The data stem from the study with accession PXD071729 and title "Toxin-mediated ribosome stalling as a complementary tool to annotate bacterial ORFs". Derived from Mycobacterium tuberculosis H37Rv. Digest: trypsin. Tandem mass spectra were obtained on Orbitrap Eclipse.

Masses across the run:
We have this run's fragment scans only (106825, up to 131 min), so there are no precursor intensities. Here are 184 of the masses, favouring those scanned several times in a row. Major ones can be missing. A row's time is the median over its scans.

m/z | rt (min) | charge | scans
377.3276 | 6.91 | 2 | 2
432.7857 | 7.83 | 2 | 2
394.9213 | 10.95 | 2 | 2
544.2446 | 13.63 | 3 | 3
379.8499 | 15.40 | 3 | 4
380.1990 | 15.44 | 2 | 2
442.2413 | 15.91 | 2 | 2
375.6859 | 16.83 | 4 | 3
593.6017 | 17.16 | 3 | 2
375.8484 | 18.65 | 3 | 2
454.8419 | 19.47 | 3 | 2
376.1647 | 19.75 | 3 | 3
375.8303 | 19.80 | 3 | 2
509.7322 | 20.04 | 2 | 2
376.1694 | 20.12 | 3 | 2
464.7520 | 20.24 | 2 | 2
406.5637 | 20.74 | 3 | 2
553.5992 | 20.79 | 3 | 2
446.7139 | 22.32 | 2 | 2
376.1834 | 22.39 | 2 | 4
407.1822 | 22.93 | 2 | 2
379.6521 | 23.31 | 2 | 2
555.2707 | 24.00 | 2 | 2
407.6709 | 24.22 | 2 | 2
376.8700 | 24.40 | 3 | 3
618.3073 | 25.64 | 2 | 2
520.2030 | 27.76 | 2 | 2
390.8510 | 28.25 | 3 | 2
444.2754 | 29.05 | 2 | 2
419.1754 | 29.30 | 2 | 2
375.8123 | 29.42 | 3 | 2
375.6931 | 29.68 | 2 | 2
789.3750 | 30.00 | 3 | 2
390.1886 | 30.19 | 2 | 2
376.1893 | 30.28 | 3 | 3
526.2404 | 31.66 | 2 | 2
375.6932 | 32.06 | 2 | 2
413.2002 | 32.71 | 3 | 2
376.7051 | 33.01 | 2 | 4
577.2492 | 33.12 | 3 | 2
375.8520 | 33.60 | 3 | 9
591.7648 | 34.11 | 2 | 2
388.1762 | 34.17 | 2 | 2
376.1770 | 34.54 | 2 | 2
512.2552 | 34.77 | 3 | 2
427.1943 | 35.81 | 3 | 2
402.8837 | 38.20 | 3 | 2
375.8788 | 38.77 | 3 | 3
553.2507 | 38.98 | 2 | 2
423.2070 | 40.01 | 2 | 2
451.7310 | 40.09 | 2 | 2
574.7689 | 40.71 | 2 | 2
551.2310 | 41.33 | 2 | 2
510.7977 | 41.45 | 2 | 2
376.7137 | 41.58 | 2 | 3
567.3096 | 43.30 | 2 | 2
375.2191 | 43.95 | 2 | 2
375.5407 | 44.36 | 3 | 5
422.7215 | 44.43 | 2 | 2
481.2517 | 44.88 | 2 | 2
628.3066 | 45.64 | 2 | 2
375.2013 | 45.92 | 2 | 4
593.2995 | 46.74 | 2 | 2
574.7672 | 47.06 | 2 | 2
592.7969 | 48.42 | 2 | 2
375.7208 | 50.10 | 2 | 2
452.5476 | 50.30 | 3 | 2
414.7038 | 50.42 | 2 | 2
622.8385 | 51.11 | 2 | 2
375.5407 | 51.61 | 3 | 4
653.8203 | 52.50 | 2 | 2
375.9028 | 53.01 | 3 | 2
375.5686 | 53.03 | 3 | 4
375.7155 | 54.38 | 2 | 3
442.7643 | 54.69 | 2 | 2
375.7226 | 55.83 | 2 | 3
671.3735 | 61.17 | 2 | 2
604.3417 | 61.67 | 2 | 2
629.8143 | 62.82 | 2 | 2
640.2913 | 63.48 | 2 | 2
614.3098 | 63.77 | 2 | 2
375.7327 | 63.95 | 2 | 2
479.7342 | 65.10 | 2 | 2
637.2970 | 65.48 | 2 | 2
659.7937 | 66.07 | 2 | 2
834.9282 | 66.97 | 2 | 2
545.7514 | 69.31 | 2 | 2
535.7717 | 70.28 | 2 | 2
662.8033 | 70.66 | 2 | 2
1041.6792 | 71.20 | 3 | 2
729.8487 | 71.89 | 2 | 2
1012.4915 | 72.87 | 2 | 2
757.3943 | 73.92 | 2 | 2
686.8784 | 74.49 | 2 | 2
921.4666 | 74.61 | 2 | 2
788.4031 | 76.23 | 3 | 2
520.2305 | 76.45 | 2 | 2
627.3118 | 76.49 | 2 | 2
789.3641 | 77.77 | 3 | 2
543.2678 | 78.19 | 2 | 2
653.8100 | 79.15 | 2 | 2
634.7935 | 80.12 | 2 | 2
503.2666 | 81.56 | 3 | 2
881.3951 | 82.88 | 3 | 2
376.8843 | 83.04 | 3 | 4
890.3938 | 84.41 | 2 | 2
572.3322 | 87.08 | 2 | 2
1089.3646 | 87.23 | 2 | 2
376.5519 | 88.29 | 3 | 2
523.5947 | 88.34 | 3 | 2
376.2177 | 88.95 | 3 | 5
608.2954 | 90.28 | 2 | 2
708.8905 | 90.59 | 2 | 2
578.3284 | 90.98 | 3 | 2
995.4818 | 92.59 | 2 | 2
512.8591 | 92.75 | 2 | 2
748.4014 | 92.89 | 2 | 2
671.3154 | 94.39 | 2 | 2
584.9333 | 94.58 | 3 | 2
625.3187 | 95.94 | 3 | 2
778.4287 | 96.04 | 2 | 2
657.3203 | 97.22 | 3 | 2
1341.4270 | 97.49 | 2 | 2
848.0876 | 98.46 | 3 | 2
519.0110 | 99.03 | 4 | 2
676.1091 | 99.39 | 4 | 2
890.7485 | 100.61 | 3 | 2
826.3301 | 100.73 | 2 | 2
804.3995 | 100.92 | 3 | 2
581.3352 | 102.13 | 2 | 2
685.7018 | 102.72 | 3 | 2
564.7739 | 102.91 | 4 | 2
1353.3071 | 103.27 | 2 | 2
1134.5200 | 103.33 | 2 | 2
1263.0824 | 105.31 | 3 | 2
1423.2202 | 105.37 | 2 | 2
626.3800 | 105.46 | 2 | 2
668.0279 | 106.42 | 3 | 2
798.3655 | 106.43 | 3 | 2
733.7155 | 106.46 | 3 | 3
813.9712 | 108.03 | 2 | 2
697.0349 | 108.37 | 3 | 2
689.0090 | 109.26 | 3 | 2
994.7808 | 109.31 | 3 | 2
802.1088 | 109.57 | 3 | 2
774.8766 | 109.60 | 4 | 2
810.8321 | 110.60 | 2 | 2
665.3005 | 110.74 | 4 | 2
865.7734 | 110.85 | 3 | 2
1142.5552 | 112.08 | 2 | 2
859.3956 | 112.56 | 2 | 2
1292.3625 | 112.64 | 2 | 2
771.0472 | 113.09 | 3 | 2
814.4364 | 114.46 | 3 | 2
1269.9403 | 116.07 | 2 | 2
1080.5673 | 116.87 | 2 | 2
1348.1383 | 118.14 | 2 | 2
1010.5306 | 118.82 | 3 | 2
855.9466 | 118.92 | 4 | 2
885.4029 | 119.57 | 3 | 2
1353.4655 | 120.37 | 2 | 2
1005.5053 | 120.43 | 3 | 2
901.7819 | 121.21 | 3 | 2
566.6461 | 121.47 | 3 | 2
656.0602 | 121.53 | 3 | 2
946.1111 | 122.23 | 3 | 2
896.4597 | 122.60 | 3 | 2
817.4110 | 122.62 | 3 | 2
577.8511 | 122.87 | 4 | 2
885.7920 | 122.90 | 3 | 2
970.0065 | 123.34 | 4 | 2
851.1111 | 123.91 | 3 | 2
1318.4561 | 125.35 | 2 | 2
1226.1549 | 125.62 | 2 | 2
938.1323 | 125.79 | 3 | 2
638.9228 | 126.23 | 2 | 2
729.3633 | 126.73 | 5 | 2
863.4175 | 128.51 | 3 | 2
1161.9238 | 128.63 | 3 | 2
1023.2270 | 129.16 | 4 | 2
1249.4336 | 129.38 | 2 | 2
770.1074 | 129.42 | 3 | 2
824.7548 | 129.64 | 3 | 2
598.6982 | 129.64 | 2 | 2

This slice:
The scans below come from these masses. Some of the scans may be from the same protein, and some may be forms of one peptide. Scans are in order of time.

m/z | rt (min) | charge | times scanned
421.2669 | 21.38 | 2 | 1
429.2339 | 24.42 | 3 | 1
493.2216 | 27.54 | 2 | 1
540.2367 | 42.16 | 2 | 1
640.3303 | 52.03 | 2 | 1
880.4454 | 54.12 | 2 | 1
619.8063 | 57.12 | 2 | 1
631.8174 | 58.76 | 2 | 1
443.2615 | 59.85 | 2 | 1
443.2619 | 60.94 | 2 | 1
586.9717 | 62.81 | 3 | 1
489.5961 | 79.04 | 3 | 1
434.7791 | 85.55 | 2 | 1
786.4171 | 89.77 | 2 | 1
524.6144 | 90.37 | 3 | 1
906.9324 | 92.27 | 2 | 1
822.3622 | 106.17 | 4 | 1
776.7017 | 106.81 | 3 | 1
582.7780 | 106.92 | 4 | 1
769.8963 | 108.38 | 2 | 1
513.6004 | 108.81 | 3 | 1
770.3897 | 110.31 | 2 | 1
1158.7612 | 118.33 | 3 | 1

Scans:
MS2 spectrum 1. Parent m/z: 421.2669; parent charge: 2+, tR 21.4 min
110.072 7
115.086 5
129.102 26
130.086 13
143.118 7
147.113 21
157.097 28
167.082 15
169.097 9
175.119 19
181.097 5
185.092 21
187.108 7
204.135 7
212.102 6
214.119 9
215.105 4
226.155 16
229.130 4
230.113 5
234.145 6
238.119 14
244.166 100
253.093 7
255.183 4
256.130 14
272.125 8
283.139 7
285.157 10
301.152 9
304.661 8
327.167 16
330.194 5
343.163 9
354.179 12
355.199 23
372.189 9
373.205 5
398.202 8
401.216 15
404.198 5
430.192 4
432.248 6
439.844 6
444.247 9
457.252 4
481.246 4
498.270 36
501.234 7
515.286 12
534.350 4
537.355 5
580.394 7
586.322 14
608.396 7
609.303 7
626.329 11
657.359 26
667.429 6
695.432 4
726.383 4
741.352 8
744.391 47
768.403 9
Assignments: 129.102 -> y1-H2O, 130.086 -> y1-NH3, 143.118 -> a2, 147.113 -> y1, 234.145 -> y2, 537.355 -> b5, 580.394 -> a6, 608.396 -> b6, 667.429 -> a7, 695.432 -> b7
Candidates, best first:
* AVRPIASK (0.90)

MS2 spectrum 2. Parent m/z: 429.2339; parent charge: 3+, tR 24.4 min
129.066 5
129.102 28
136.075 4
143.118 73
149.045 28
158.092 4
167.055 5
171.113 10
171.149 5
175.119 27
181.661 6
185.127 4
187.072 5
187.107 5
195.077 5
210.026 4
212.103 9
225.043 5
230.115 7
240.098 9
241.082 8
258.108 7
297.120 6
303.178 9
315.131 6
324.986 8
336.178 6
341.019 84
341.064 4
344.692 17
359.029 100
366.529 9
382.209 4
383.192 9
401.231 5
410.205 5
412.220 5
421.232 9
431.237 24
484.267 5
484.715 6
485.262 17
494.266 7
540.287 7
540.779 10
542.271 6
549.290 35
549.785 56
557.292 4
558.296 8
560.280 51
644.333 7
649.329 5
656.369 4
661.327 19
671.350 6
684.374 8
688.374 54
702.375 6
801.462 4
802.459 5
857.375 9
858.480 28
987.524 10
Assignments: 143.118 -> a2, 158.092 -> y1-NH3, 171.113 -> b2, 175.119 -> y1, 187.072 -> EG internal, 230.115 -> QE-CO internal, 240.098 -> QE-H2O internal, 258.108 -> QE internal, 297.120 -> QEG-H2O internal, 303.178 -> y2, 315.131 -> QEG internal, 336.178 -> y5-NH3++, 344.692 -> y5++, 401.231 -> y6++, 410.205 -> b4-H2O, 421.232 -> y7-NH3++, 431.237 -> y3, 485.262 -> y8-H2O++, 494.266 -> y8++, 542.271 -> y4-H2O, 549.290 -> y9-H2O++, 549.785 -> y9-NH3++, 558.296 -> y9++, 560.280 -> y4, 671.350 -> y5-NH3, 688.374 -> y5, 801.462 -> y6, 858.480 -> y7, 987.524 -> y8
Candidates, best first:
* AVQEGIKEQQR (0.99)

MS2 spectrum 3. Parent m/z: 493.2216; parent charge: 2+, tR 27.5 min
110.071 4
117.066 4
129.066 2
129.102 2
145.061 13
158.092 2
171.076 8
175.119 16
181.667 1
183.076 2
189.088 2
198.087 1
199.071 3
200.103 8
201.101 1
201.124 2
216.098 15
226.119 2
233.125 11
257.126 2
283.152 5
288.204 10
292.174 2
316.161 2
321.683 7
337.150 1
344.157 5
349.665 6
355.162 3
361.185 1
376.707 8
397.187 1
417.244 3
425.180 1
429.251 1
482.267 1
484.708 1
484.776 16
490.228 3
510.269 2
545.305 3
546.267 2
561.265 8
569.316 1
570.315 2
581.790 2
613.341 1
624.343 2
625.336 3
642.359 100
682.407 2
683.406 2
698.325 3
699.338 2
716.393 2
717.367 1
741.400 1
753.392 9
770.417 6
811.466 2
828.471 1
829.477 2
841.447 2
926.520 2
Assignments: 110.071 -> H immonium, 158.092 -> y1-NH3, 175.119 -> y1, 189.088 -> a2, 199.071 -> b2-H2O, 344.157 -> y3-NH3, 349.665 -> y6++, 361.185 -> y3, 397.187 -> a4, 425.180 -> b4, 484.708 -> precursor-NH3++, 490.228 -> y4, 561.265 -> y5, 698.325 -> y6
Candidates, best first:
* DTAHAEADR (0.99)

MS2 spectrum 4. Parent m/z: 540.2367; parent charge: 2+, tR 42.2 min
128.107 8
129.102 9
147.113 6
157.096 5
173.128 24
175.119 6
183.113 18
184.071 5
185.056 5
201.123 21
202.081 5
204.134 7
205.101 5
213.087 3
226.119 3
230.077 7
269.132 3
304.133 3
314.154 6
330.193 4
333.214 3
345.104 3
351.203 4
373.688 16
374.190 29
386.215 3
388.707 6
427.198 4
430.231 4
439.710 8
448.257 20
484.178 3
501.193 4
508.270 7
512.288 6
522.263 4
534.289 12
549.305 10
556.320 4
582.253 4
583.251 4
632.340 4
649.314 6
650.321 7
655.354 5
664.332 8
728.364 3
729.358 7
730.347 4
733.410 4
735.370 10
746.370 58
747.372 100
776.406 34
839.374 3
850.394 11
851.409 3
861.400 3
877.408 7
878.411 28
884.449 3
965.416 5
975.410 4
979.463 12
Assignments: 129.102 -> y1-H2O, 147.113 -> y1, 202.081 -> a2, 204.134 -> y2, 230.077 -> b2, 345.104 -> b3, 351.203 -> y3, 448.257 -> y4, 549.305 -> y5, 664.332 -> y6, 735.370 -> y7, 850.394 -> y8, 965.416 -> y9
Candidates, best first:
* NDDADTPFGK (0.90)

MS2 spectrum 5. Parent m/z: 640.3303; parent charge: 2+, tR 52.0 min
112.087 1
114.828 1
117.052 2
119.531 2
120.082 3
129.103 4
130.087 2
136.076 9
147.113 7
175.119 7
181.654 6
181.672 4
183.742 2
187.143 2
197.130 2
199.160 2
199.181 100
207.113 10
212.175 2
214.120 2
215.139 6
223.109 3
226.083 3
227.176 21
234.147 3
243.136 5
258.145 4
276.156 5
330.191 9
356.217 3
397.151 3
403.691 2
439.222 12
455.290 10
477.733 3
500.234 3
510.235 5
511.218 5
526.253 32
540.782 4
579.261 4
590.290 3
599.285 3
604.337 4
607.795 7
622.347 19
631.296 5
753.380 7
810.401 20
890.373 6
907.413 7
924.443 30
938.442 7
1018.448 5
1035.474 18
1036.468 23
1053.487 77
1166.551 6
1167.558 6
Assignments: 129.103 -> y1-H2O, 130.087 -> y1-NH3, 136.076 -> Y immonium, 147.113 -> y1, 199.181 -> a2, 215.139 -> IE-CO internal, 227.176 -> b2, 243.136 -> IE internal, 258.145 -> y2-H2O, 276.156 -> y2, 356.217 -> b3, 439.222 -> y3, 526.253 -> y4, 753.380 -> y6, 810.401 -> y7, 907.413 -> y8-NH3, 924.443 -> y8, 1035.474 -> y9-H2O, 1036.468 -> y9-NH3, 1053.487 -> y9
Candidates, best first:
* LIENGNISYEK (0.99)

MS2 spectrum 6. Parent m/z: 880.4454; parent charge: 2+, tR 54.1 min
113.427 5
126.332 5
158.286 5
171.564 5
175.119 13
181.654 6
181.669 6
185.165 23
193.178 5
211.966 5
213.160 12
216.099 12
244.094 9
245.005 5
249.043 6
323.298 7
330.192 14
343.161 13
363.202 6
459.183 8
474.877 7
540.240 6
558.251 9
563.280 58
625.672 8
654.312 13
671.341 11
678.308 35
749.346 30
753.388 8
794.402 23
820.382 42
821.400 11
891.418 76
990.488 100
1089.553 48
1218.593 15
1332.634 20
Assignments: 175.119 -> y1, 185.165 -> a2, 213.160 -> b2, 216.099 -> SQ internal, 244.094 -> NE internal, 343.161 -> NEV internal, 363.202 -> y3, 459.183 -> SQNE internal, 563.280 -> y5, 654.312 -> b6-NH3, 671.341 -> b6, 678.308 -> y6, 749.346 -> y7, 753.388 -> b7-NH3, 820.382 -> y8, 891.418 -> y9, 990.488 -> y10, 1089.553 -> y11, 1218.593 -> y12, 1332.634 -> y13
Candidates, best first:
* LVSQNEVVAAAN[+0.9840]AESTR (0.99)

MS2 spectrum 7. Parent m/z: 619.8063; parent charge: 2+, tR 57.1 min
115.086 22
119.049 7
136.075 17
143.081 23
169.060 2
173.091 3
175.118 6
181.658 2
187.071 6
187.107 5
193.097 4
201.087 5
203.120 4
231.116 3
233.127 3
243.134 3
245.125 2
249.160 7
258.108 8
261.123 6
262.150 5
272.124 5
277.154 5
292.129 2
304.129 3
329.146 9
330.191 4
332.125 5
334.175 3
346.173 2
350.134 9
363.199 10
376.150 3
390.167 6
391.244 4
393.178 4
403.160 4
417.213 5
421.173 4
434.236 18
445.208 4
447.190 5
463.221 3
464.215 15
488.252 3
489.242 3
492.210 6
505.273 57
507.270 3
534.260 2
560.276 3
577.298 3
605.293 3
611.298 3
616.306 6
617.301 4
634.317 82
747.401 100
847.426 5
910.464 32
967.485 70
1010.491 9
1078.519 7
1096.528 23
Assignments: 115.086 -> a2, 136.075 -> Y immonium, 143.081 -> b2, 169.060 -> EG-H2O internal, 173.091 -> AT internal, 175.118 -> y1, 187.071 -> EG internal, 201.087 -> AE internal, 243.134 -> LE internal, 245.125 -> y2-NH3, 249.160 -> YL-CO internal, 258.108 -> AEG internal, 262.150 -> y2, 272.124 -> b3, 277.154 -> YL internal, 329.146 -> b4, 332.125 -> EGY-H2O internal, 334.175 -> GYL internal, 346.173 -> y3-NH3, 350.134 -> EGY internal, 363.199 -> y3, 417.213 -> y4-NH3, 421.173 -> AEGY internal, 434.236 -> y4, 463.221 -> EGYL internal, 464.215 -> a5, 488.252 -> y5-NH3, 492.210 -> b5, 505.273 -> y5, 577.298 -> a6, 605.293 -> b6, 616.306 -> y6-H2O, 634.317 -> y6, 747.401 -> y7, 910.464 -> y8, 967.485 -> y9, 1078.519 -> y10-H2O, 1096.528 -> y10
Candidates, best first:
* AAEGYLEAATSR (0.99)

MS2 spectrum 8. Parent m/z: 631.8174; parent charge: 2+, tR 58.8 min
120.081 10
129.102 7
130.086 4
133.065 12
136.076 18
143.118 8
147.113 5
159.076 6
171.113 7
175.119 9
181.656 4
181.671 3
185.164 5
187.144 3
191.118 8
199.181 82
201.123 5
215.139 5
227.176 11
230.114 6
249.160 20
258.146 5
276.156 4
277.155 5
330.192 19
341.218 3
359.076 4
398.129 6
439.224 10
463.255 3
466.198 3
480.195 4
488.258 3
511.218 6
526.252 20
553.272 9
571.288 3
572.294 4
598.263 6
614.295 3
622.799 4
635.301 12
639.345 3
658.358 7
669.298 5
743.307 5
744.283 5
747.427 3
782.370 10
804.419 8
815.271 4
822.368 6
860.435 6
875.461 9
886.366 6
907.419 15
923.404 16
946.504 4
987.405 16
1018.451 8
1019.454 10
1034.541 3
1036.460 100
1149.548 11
Assignments: 129.102 -> y1-H2O, 130.086 -> y1-NH3, 136.076 -> Y immonium, 147.113 -> y1, 199.181 -> a2, 201.123 -> IS internal, 227.176 -> b2, 258.146 -> y2-H2O, 276.156 -> y2, 398.129 -> EN[-17.0265]GN internal, 439.224 -> y3, 526.252 -> y4, 907.419 -> y8, 1018.451 -> y9-H2O, 1019.454 -> y9-H2O M+1, 1036.460 -> y9, 1149.548 -> y10
Candidates, best first:
* LIEN[-17.0265]GNISYEK (0.35)
* LIENGN[-17.0265]ISYEK (0.35)

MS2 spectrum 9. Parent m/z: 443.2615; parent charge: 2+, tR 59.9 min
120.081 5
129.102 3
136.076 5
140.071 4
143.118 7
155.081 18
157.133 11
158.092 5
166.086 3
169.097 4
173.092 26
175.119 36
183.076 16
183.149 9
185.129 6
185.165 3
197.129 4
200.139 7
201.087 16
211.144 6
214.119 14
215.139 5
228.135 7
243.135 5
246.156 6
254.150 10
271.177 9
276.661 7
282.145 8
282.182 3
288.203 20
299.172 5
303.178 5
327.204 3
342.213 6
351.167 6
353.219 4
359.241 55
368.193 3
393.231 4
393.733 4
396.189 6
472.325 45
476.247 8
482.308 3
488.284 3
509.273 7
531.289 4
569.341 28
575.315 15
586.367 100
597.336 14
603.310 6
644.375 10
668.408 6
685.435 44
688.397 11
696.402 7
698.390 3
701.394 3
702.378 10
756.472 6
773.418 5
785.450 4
Assignments: 157.133 -> LA-CO internal, 158.092 -> y1-NH3, 173.092 -> a2, 175.119 -> y1, 183.076 -> b2-H2O, 185.129 -> LA internal, 200.139 -> NL-CO internal, 201.087 -> b2, 214.119 -> VN internal, 228.135 -> NL internal, 271.177 -> y2-NH3, 282.145 -> b3-H2O, 288.203 -> y2, 299.172 -> NLA internal, 327.204 -> VNL internal, 342.213 -> y3-NH3, 359.241 -> y3, 396.189 -> b4-H2O, 472.325 -> y4, 509.273 -> b5-H2O, 569.341 -> y5-NH3, 586.367 -> y5, 668.408 -> y6-NH3, 685.435 -> y6, 756.472 -> y7
Candidates, best first:
* EAVNLALR (0.99)

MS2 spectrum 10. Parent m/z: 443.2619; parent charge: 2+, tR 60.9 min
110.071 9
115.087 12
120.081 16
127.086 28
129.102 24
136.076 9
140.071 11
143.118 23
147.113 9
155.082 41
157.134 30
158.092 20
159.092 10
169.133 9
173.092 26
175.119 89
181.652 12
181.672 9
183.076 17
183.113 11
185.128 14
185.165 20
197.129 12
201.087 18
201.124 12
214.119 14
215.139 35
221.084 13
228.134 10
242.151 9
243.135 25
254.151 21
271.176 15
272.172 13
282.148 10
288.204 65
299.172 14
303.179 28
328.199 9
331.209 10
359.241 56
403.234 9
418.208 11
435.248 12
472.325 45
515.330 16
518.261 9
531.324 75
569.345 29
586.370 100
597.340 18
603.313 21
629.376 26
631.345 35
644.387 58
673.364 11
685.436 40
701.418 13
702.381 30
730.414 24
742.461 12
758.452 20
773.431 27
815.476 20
The same precursor as scan 9. Recurring here: that scan's b2, y1, y2, y3, y4, y5 and y6.
Assignments: 158.092 -> y1-NH3, 173.092 -> a2, 175.119 -> y1, 183.076 -> b2-H2O, 201.087 -> b2, 271.176 -> y2-NH3, 282.148 -> b3-H2O, 288.204 -> y2, 299.172 -> NLA internal, 359.241 -> y3, 472.325 -> y4, 569.345 -> y5-NH3, 586.370 -> y5, 685.436 -> y6
Candidates, best first:
* EAVNLALR (0.99)

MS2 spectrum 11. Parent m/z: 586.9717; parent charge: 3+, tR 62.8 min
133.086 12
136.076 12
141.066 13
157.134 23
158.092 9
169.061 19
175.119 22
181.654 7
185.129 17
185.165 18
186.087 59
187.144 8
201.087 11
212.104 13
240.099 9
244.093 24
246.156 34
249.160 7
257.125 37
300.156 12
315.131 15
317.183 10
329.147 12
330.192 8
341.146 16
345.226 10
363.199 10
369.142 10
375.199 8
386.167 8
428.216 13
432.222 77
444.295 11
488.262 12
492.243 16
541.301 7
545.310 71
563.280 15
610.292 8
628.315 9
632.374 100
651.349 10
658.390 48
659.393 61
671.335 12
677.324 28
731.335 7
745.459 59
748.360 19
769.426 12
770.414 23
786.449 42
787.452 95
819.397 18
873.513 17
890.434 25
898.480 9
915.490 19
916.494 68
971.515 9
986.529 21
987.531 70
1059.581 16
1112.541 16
Compared with scan 6, the neutral mass is about 0.98 Da lighter. Shared peaks include scan 6's b6, y1, y3 and y5. Shifted by that mass: that scan's y6 to 677.324, y7 to 748.360, y8 to 819.397, y9 to 890.434.
Assignments: 158.092 -> y1-NH3, 175.119 -> y1, 185.165 -> a2, 363.199 -> y3, 492.243 -> y4, 563.280 -> y5, 671.335 -> b6, 677.324 -> y6, 731.335 -> y7-NH3, 748.360 -> y7, 819.397 -> y8, 890.434 -> y9
Candidates, best first:
* LVSQNEVVAAANAESTR (0.90)

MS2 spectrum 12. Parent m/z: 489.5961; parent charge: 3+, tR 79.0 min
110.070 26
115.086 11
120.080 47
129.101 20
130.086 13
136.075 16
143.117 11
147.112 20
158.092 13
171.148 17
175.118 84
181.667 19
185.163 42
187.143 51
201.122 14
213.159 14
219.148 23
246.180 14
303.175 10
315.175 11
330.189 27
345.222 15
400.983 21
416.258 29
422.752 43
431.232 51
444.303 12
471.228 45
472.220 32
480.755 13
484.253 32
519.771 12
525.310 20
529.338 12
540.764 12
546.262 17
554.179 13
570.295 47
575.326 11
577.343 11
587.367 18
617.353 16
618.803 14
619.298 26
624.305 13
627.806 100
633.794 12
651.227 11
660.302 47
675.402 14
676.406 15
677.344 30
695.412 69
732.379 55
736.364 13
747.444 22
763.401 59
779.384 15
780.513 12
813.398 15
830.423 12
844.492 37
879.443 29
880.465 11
Assignments: 110.070 -> H immonium, 158.092 -> y1-NH3, 175.118 -> y1, 185.163 -> a2, 213.159 -> b2, 444.303 -> y3, 484.253 -> y8++, 519.771 -> y9++, 570.295 -> y10++, 618.803 -> y11-H2O++, 619.298 -> y11-NH3++, 627.806 -> y11++, 677.344 -> y12++
Candidates, best first:
* LVDTAHAEADRLR (0.99)
Another precursor seems to contribute: TGRPLIGINDGAGAR (3+), giving 303.175 -> y3, 315.175 -> b3, 431.232 -> y5, 525.310 -> b5, 546.262 -> y6, 660.302 -> y7, 695.412 -> b7

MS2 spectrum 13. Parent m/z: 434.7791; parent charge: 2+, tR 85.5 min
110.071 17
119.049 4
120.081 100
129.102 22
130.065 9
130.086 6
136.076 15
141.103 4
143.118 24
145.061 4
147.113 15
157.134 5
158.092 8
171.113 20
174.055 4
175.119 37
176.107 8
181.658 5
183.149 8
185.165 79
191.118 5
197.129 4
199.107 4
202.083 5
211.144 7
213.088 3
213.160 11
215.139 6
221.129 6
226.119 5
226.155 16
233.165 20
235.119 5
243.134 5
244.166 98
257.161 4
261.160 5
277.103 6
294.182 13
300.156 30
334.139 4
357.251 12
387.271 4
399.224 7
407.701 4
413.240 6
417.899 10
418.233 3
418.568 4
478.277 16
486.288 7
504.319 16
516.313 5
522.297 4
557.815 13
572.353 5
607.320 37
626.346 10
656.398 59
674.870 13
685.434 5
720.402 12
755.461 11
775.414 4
Assignments: 129.102 -> y1-H2O, 130.086 -> y1-NH3, 147.113 -> y1, 185.165 -> a2, 213.160 -> b2, 226.155 -> y2-H2O, 244.166 -> y2, 300.156 -> GIE internal, 357.251 -> y3, 399.224 -> VGIE internal, 413.240 -> GIEL internal, 486.288 -> y4, 656.398 -> y6, 755.461 -> y7
Candidates, best first:
* LVGIELPK (0.99)

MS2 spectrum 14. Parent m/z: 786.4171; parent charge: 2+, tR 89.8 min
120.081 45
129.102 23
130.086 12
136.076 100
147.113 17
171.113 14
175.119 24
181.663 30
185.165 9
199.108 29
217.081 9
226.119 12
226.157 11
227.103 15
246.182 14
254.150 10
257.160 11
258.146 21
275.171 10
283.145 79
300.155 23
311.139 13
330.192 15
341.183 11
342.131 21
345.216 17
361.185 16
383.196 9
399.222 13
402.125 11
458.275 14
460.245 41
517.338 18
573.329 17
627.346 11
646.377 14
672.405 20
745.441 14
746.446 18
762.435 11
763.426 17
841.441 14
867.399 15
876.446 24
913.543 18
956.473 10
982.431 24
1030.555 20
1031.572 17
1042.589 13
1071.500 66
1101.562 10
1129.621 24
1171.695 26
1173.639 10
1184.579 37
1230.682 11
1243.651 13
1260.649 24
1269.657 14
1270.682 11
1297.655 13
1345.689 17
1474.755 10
Assignments: 129.102 -> y1-H2O, 130.086 -> y1-NH3, 147.113 -> y1, 258.146 -> y2-NH3, 275.171 -> y2, 627.346 -> b5, 841.441 -> b7, 956.473 -> b8, 1071.500 -> b9, 1184.579 -> b10, 1297.655 -> b11
Candidates, best first:
* RVEIEVDDDLIQK (0.99)
Another precursor seems to contribute: KAGEVEYVPSSEVDYMDVSPR (3+), giving 175.119 -> y1, 257.160 -> b3, 458.275 -> y4, 867.399 -> y7, 876.446 -> b8, 982.431 -> y8

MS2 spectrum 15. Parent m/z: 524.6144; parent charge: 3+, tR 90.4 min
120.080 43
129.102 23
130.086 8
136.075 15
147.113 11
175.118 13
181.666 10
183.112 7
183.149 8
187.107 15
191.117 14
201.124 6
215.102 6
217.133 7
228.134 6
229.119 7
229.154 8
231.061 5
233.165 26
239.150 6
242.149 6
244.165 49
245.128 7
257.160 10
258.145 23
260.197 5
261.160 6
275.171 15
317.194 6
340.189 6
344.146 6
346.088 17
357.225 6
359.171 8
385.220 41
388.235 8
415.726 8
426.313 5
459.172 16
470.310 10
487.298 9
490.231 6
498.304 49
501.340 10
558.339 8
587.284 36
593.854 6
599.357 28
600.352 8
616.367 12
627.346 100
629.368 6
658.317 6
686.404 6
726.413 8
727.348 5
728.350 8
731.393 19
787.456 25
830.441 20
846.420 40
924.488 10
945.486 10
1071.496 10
Same neutral mass as scan 14, in a different charge state. Shared peaks include scan 14's b5, b9, y1 and y2.
Assignments: 120.080 -> b2-NH3++, 129.102 -> y1-H2O, 130.086 -> y1-NH3, 147.113 -> y1, 187.107 -> VD-CO internal, 201.124 -> VE-CO internal, 215.102 -> VD internal, 229.119 -> VE internal, 231.061 -> DD internal, 239.150 -> b2-NH3, 242.149 -> IQ internal, 257.160 -> y2-H2O, 258.145 -> y2-NH3, 275.171 -> y2, 344.146 -> EVD internal, 346.088 -> DDD internal, 357.225 -> a3, 385.220 -> b3, 459.172 -> EVDD internal, 470.310 -> a4, 498.304 -> b4, 501.340 -> y4, 616.367 -> y5, 627.346 -> b5, 726.413 -> b6, 731.393 -> y6, 846.420 -> y7, 945.486 -> y8, 1071.496 -> b9
Candidates, best first:
* RVEIEVDDDLIQK (0.99)
Another precursor seems to contribute: VPMAAAADVDAAVAAAR (3+), giving 175.118 -> y1, 317.194 -> y3, 487.298 -> y5, 558.339 -> y6, 727.348 -> b8

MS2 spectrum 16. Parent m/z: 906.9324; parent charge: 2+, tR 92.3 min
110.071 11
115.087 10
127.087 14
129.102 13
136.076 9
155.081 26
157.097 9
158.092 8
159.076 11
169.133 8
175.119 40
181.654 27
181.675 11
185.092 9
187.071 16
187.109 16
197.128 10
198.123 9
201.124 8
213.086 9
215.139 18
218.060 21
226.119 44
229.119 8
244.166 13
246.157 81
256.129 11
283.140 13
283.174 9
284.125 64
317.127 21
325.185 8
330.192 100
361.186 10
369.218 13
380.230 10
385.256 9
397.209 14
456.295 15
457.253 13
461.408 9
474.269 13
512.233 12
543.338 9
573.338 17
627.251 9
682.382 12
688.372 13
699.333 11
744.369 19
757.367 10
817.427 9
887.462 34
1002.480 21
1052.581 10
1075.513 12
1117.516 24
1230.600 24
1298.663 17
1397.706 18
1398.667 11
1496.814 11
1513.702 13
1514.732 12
Assignments: 158.092 -> y1-NH3, 159.076 -> a2, 175.119 -> y1, 187.071 -> b2, 246.157 -> y2, 284.125 -> PGE internal, 361.186 -> y3, 397.209 -> b4, 474.269 -> y4, 512.233 -> PGELD internal, 573.338 -> y5, 688.372 -> y6, 757.367 -> y14++, 887.462 -> y8, 1002.480 -> y9, 1117.516 -> y10, 1230.600 -> y11, 1398.667 -> y13-H2O, 1513.702 -> y14
Candidates, best first:
* DAIPGELDDAQDVLDAR (0.99)

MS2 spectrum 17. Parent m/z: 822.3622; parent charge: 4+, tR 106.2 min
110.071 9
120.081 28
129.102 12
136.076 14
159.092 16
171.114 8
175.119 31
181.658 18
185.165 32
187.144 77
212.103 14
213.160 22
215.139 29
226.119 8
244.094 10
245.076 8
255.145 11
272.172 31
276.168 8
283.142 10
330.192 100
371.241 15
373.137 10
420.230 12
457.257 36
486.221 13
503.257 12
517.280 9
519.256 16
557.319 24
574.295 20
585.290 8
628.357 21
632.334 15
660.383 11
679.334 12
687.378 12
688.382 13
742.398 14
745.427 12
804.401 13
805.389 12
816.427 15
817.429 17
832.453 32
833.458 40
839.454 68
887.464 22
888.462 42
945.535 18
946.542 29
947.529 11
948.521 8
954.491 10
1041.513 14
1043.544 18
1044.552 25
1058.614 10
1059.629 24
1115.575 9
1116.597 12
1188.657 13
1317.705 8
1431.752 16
Assignments: 110.071 -> H immonium, 120.081 -> F immonium, 136.076 -> Y immonium, 159.092 -> W immonium, 175.119 -> y1, 187.144 -> a2, 215.139 -> b2, 255.145 -> y2-NH3, 272.172 -> y2, 283.142 -> PNA internal, 371.241 -> y3, 373.137 -> GEAD internal, 420.230 -> y7++, 557.319 -> y4, 628.357 -> y5, 742.398 -> y6, 839.454 -> y7, 1041.513 -> y9
Candidates, best first:
* TLLGEADTAEHGHDDEYDEFSDPNAWVPR (0.90)
Another precursor seems to contribute: LVVSSYQAVSGSGLAGVAELAEQAR (3+), giving 213.160 -> b2, 503.257 -> y4, 574.295 -> y5, 687.378 -> y6, 816.427 -> y7, 887.464 -> y8, 1043.544 -> y10

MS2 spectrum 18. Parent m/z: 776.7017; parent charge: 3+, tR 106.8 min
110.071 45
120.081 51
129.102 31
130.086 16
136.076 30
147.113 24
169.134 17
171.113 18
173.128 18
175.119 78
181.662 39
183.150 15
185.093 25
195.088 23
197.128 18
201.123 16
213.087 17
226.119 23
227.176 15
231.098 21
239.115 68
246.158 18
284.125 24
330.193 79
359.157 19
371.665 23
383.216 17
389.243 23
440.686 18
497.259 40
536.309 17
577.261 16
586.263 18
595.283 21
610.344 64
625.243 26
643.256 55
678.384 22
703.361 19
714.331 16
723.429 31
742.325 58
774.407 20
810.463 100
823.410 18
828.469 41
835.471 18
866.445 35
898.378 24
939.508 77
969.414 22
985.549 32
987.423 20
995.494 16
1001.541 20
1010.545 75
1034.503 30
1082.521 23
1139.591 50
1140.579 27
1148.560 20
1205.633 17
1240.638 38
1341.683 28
Assignments: 110.071 -> H immonium, 173.128 -> SI-CO internal, 175.119 -> y1, 201.123 -> SI internal, 213.087 -> TE-H2O internal, 227.176 -> IL internal, 231.098 -> TE internal, 239.115 -> b2, 246.158 -> y2, 371.665 -> b7++, 383.216 -> y3, 497.259 -> y4, 586.263 -> b12-H2O++, 610.344 -> y5, 625.243 -> b6-H2O, 643.256 -> b6, 714.331 -> a7, 723.429 -> y6, 742.325 -> b7, 810.463 -> y7, 898.378 -> b9-H2O, 939.508 -> y8, 969.414 -> b10-H2O, 987.423 -> b10, 1010.545 -> y9, 1139.591 -> y10, 1240.638 -> y11, 1341.683 -> y12
Candidates, best first:
* THADSMVSSATTEAESILNHAR (0.99)

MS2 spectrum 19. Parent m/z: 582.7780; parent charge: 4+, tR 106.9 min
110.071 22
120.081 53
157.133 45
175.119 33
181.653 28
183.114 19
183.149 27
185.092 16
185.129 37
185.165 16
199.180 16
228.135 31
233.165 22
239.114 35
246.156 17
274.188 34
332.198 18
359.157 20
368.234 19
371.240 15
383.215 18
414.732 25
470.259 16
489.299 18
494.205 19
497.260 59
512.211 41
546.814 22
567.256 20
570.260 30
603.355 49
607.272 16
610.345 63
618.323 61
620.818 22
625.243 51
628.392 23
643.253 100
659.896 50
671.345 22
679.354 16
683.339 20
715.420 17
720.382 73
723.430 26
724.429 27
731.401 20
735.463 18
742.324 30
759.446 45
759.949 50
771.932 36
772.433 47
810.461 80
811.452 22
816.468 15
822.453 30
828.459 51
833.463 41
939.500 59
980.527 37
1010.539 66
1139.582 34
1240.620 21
Same neutral mass as scan 18, at another charge and at about the same time. The peaks in common include that scan's y4, y5, y6, y7, y8, y9, y10 and y11.
Assignments: 110.071 -> H immonium, 175.119 -> y1, 239.114 -> b2, 246.156 -> y2, 383.215 -> y3, 470.259 -> y8++, 497.260 -> y4, 512.211 -> b5, 610.345 -> y5, 620.818 -> y11++, 625.243 -> b6-H2O, 643.253 -> b6, 671.345 -> y12++, 723.430 -> y6, 742.324 -> b7, 810.461 -> y7, 939.500 -> y8, 1010.539 -> y9, 1139.582 -> y10, 1240.620 -> y11
Candidates, best first:
* THADSMVSSATTEAESILNHAR (0.99)

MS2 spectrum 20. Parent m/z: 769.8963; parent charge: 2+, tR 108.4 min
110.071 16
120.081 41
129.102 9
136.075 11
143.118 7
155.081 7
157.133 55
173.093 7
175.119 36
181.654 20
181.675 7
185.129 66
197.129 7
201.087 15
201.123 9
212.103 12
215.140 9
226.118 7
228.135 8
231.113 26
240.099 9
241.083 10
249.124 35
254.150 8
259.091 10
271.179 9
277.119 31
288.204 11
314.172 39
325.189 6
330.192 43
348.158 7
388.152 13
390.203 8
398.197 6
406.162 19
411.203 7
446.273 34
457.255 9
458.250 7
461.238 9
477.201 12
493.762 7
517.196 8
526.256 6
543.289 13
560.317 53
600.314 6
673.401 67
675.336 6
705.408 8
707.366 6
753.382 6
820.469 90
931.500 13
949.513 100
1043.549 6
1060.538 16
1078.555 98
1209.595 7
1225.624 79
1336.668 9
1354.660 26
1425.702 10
Assignments: 120.081 -> F immonium, 157.133 -> a2, 173.093 -> AE-CO internal, 175.119 -> y1, 185.129 -> b2, 197.129 -> TL-H2O internal, 201.087 -> AE internal, 215.140 -> TL internal, 228.135 -> LN internal, 241.083 -> EE-H2O internal, 249.124 -> EF-CO internal, 259.091 -> EE internal, 271.179 -> y2-NH3, 277.119 -> EF internal, 288.204 -> y2, 314.172 -> b3, 348.158 -> AEF internal, 388.152 -> EFE-H2O internal, 390.203 -> EFL internal, 406.162 -> EFE internal, 446.273 -> y4, 461.238 -> b4, 477.201 -> AEFE internal, 543.289 -> y5-NH3, 560.317 -> y5, 673.401 -> y6, 820.469 -> y7, 931.500 -> y8-H2O, 949.513 -> y8, 1060.538 -> y9-H2O, 1078.555 -> y9, 1225.624 -> y10, 1354.660 -> y11, 1425.702 -> y12
Candidates, best first:
* LAEFEEFLNGTLR (0.99)

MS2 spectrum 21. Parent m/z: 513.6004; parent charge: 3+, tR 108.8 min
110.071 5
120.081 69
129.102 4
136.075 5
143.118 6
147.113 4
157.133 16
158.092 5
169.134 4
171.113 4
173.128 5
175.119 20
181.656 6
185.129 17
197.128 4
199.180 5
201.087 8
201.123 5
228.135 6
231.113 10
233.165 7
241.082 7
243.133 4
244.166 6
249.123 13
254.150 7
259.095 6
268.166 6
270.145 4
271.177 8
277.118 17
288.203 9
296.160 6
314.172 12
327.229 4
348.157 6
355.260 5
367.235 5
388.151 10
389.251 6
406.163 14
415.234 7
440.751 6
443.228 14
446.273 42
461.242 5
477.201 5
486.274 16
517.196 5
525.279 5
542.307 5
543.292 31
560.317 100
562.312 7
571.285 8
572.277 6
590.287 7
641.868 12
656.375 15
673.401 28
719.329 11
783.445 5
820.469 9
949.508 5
The same neutral mass as scan 20, at another charge and at about the same time. The peaks in common include that scan's b4, y1, y2, y4, y5, y6, y7 and y8.
Assignments: 120.081 -> F immonium, 157.133 -> a2, 158.092 -> y1-NH3, 175.119 -> y1, 185.129 -> b2, 201.087 -> AE internal, 228.135 -> LN internal, 241.082 -> EE-H2O internal, 249.123 -> EF-CO internal, 259.095 -> EE internal, 271.177 -> y2-NH3, 277.118 -> EF internal, 288.203 -> y2, 296.160 -> b3-H2O, 314.172 -> b3, 348.157 -> AEF internal, 388.151 -> EFE-H2O internal, 389.251 -> y3, 406.163 -> EFE internal, 443.228 -> b4-H2O, 446.273 -> y4, 461.242 -> b4, 477.201 -> AEFE internal, 542.307 -> y5-H2O, 543.292 -> y5-NH3, 560.317 -> y5, 572.277 -> b5-H2O, 590.287 -> b5, 656.375 -> y6-NH3, 673.401 -> y6, 719.329 -> b6, 820.469 -> y7, 949.508 -> y8
Candidates, best first:
* LAEFEEFLNGTLR (0.99)

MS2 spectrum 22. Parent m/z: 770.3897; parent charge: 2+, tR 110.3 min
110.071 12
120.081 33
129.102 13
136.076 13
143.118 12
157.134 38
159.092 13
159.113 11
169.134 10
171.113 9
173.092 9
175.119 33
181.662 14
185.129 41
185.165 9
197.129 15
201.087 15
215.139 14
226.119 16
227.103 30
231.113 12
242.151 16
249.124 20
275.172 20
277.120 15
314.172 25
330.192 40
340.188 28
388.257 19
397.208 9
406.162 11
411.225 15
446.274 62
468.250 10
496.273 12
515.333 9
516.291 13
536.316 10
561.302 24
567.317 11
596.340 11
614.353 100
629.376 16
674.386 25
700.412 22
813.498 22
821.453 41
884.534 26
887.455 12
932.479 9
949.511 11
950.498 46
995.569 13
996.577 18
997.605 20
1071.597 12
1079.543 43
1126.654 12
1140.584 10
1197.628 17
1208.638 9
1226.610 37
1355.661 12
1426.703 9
Compared with scan 21, this peptide measures about 0.99 Da heavier. Shared peaks include scan 21's b2, b3, y1 and y4. Moved by the same mass: that scan's y5 to 561.302, y6 to 674.386, y7 to 821.453, y8 to 950.498.
Assignments: 120.081 -> F immonium, 157.134 -> a2, 175.119 -> y1, 185.129 -> b2, 314.172 -> b3, 406.162 -> EFE internal, 411.225 -> y7++, 446.274 -> y4, 561.302 -> y5, 674.386 -> y6, 821.453 -> y7, 932.479 -> y8-H2O, 950.498 -> y8, 1079.543 -> y9, 1226.610 -> y10, 1355.661 -> y11, 1426.703 -> y12
Candidates, best first:
* LAEFEEFLN[+0.9840]GTLR (0.99)

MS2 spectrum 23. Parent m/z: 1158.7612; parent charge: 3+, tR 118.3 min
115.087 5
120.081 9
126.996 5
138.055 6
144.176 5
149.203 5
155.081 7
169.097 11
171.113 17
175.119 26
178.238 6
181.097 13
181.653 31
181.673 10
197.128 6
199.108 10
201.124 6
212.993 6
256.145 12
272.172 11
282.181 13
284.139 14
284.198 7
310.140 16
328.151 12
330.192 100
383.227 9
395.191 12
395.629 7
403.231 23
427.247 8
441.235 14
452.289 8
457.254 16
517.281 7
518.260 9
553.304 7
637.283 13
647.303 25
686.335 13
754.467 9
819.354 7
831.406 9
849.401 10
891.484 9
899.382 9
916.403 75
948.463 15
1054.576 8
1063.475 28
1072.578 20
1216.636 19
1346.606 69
Assignments: no assignments
Candidates, best first: no confident match

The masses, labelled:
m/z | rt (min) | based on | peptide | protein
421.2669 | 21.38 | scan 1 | AVRPIASK | DAPG hydrolase PhiG domain-containing protein (O33178)
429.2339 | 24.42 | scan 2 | AVQEGIKEQQR | Rv2927c
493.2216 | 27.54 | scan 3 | DTAHAEADR | Rv2927c
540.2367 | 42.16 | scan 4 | NDDADTPFGK | DAPG hydrolase PhiG domain-containing protein (O33178)
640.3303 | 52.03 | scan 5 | LIENGNISYEK | Rv2927c
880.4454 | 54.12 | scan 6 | LVSQNEVVAAAN[+0.9840]AESTR | Rv2927c
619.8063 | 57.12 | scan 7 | AAEGYLEAATSR | hbhA
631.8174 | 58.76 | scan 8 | LIEN[-17.0265]GNISYEK (only a guess) | Rv2927c, if the peptide is right
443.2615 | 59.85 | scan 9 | EAVNLALR | Rv0634A
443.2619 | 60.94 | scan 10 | EAVNLALR | Rv0634A
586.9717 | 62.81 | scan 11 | LVSQNEVVAAANAESTR | Rv2927c
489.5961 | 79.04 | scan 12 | LVDTAHAEADRLR | Rv2927c
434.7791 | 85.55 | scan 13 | LVGIELPK | hbhA
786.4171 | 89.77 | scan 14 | RVEIEVDDDLIQK | Rv0634A
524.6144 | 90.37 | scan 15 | RVEIEVDDDLIQK | Rv0634A
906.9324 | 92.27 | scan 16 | DAIPGELDDAQDVLDAR | Rv2927c
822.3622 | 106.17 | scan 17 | TLLGEADTAEHGHDDEYDEFSDPNAWVPR | Rv0634A
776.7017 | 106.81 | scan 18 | THADSMVSSATTEAESILNHAR | Rv2927c
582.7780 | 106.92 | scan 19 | THADSMVSSATTEAESILNHAR | Rv2927c
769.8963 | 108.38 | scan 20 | LAEFEEFLNGTLR | Rv2927c
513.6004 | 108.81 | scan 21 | LAEFEEFLNGTLR | Rv2927c
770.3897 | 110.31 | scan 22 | LAEFEEFLN[+0.9840]GTLR | Rv2927c
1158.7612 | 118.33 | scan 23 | unlabelled | -

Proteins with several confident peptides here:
- Scans 1 and 4: 2 peptides of DAPG hydrolase PhiG domain-containing protein (Rv1775, O33178). These scans cover residues 11-20 and 228-235 of its 272 residues.
- Scans 2, 3, 5, 6, 11, 12, 16, 18, 19, 20, 21 and 22: 8 peptides of Uncharacterized protein Rv2927c (Rv2927c, P9WL15). These scans cover residues 43-59, 68-89, 150-201 and 212-224 of its 245 residues. Scan 8 may belong here too.
- Scans 7 and 13: 2 peptides of Heparin-binding hemagglutinin (hbhA, P9WIP9). These scans cover residues 83-94 and 154-161 of its 199 residues.
- Scans 9, 10, 14, 15 and 17: 3 peptides of Uncharacterized protein Rv0634A (Rv0634A, P9WKS5). These scans cover residues 17-29 and 41-77 of its 83 residues.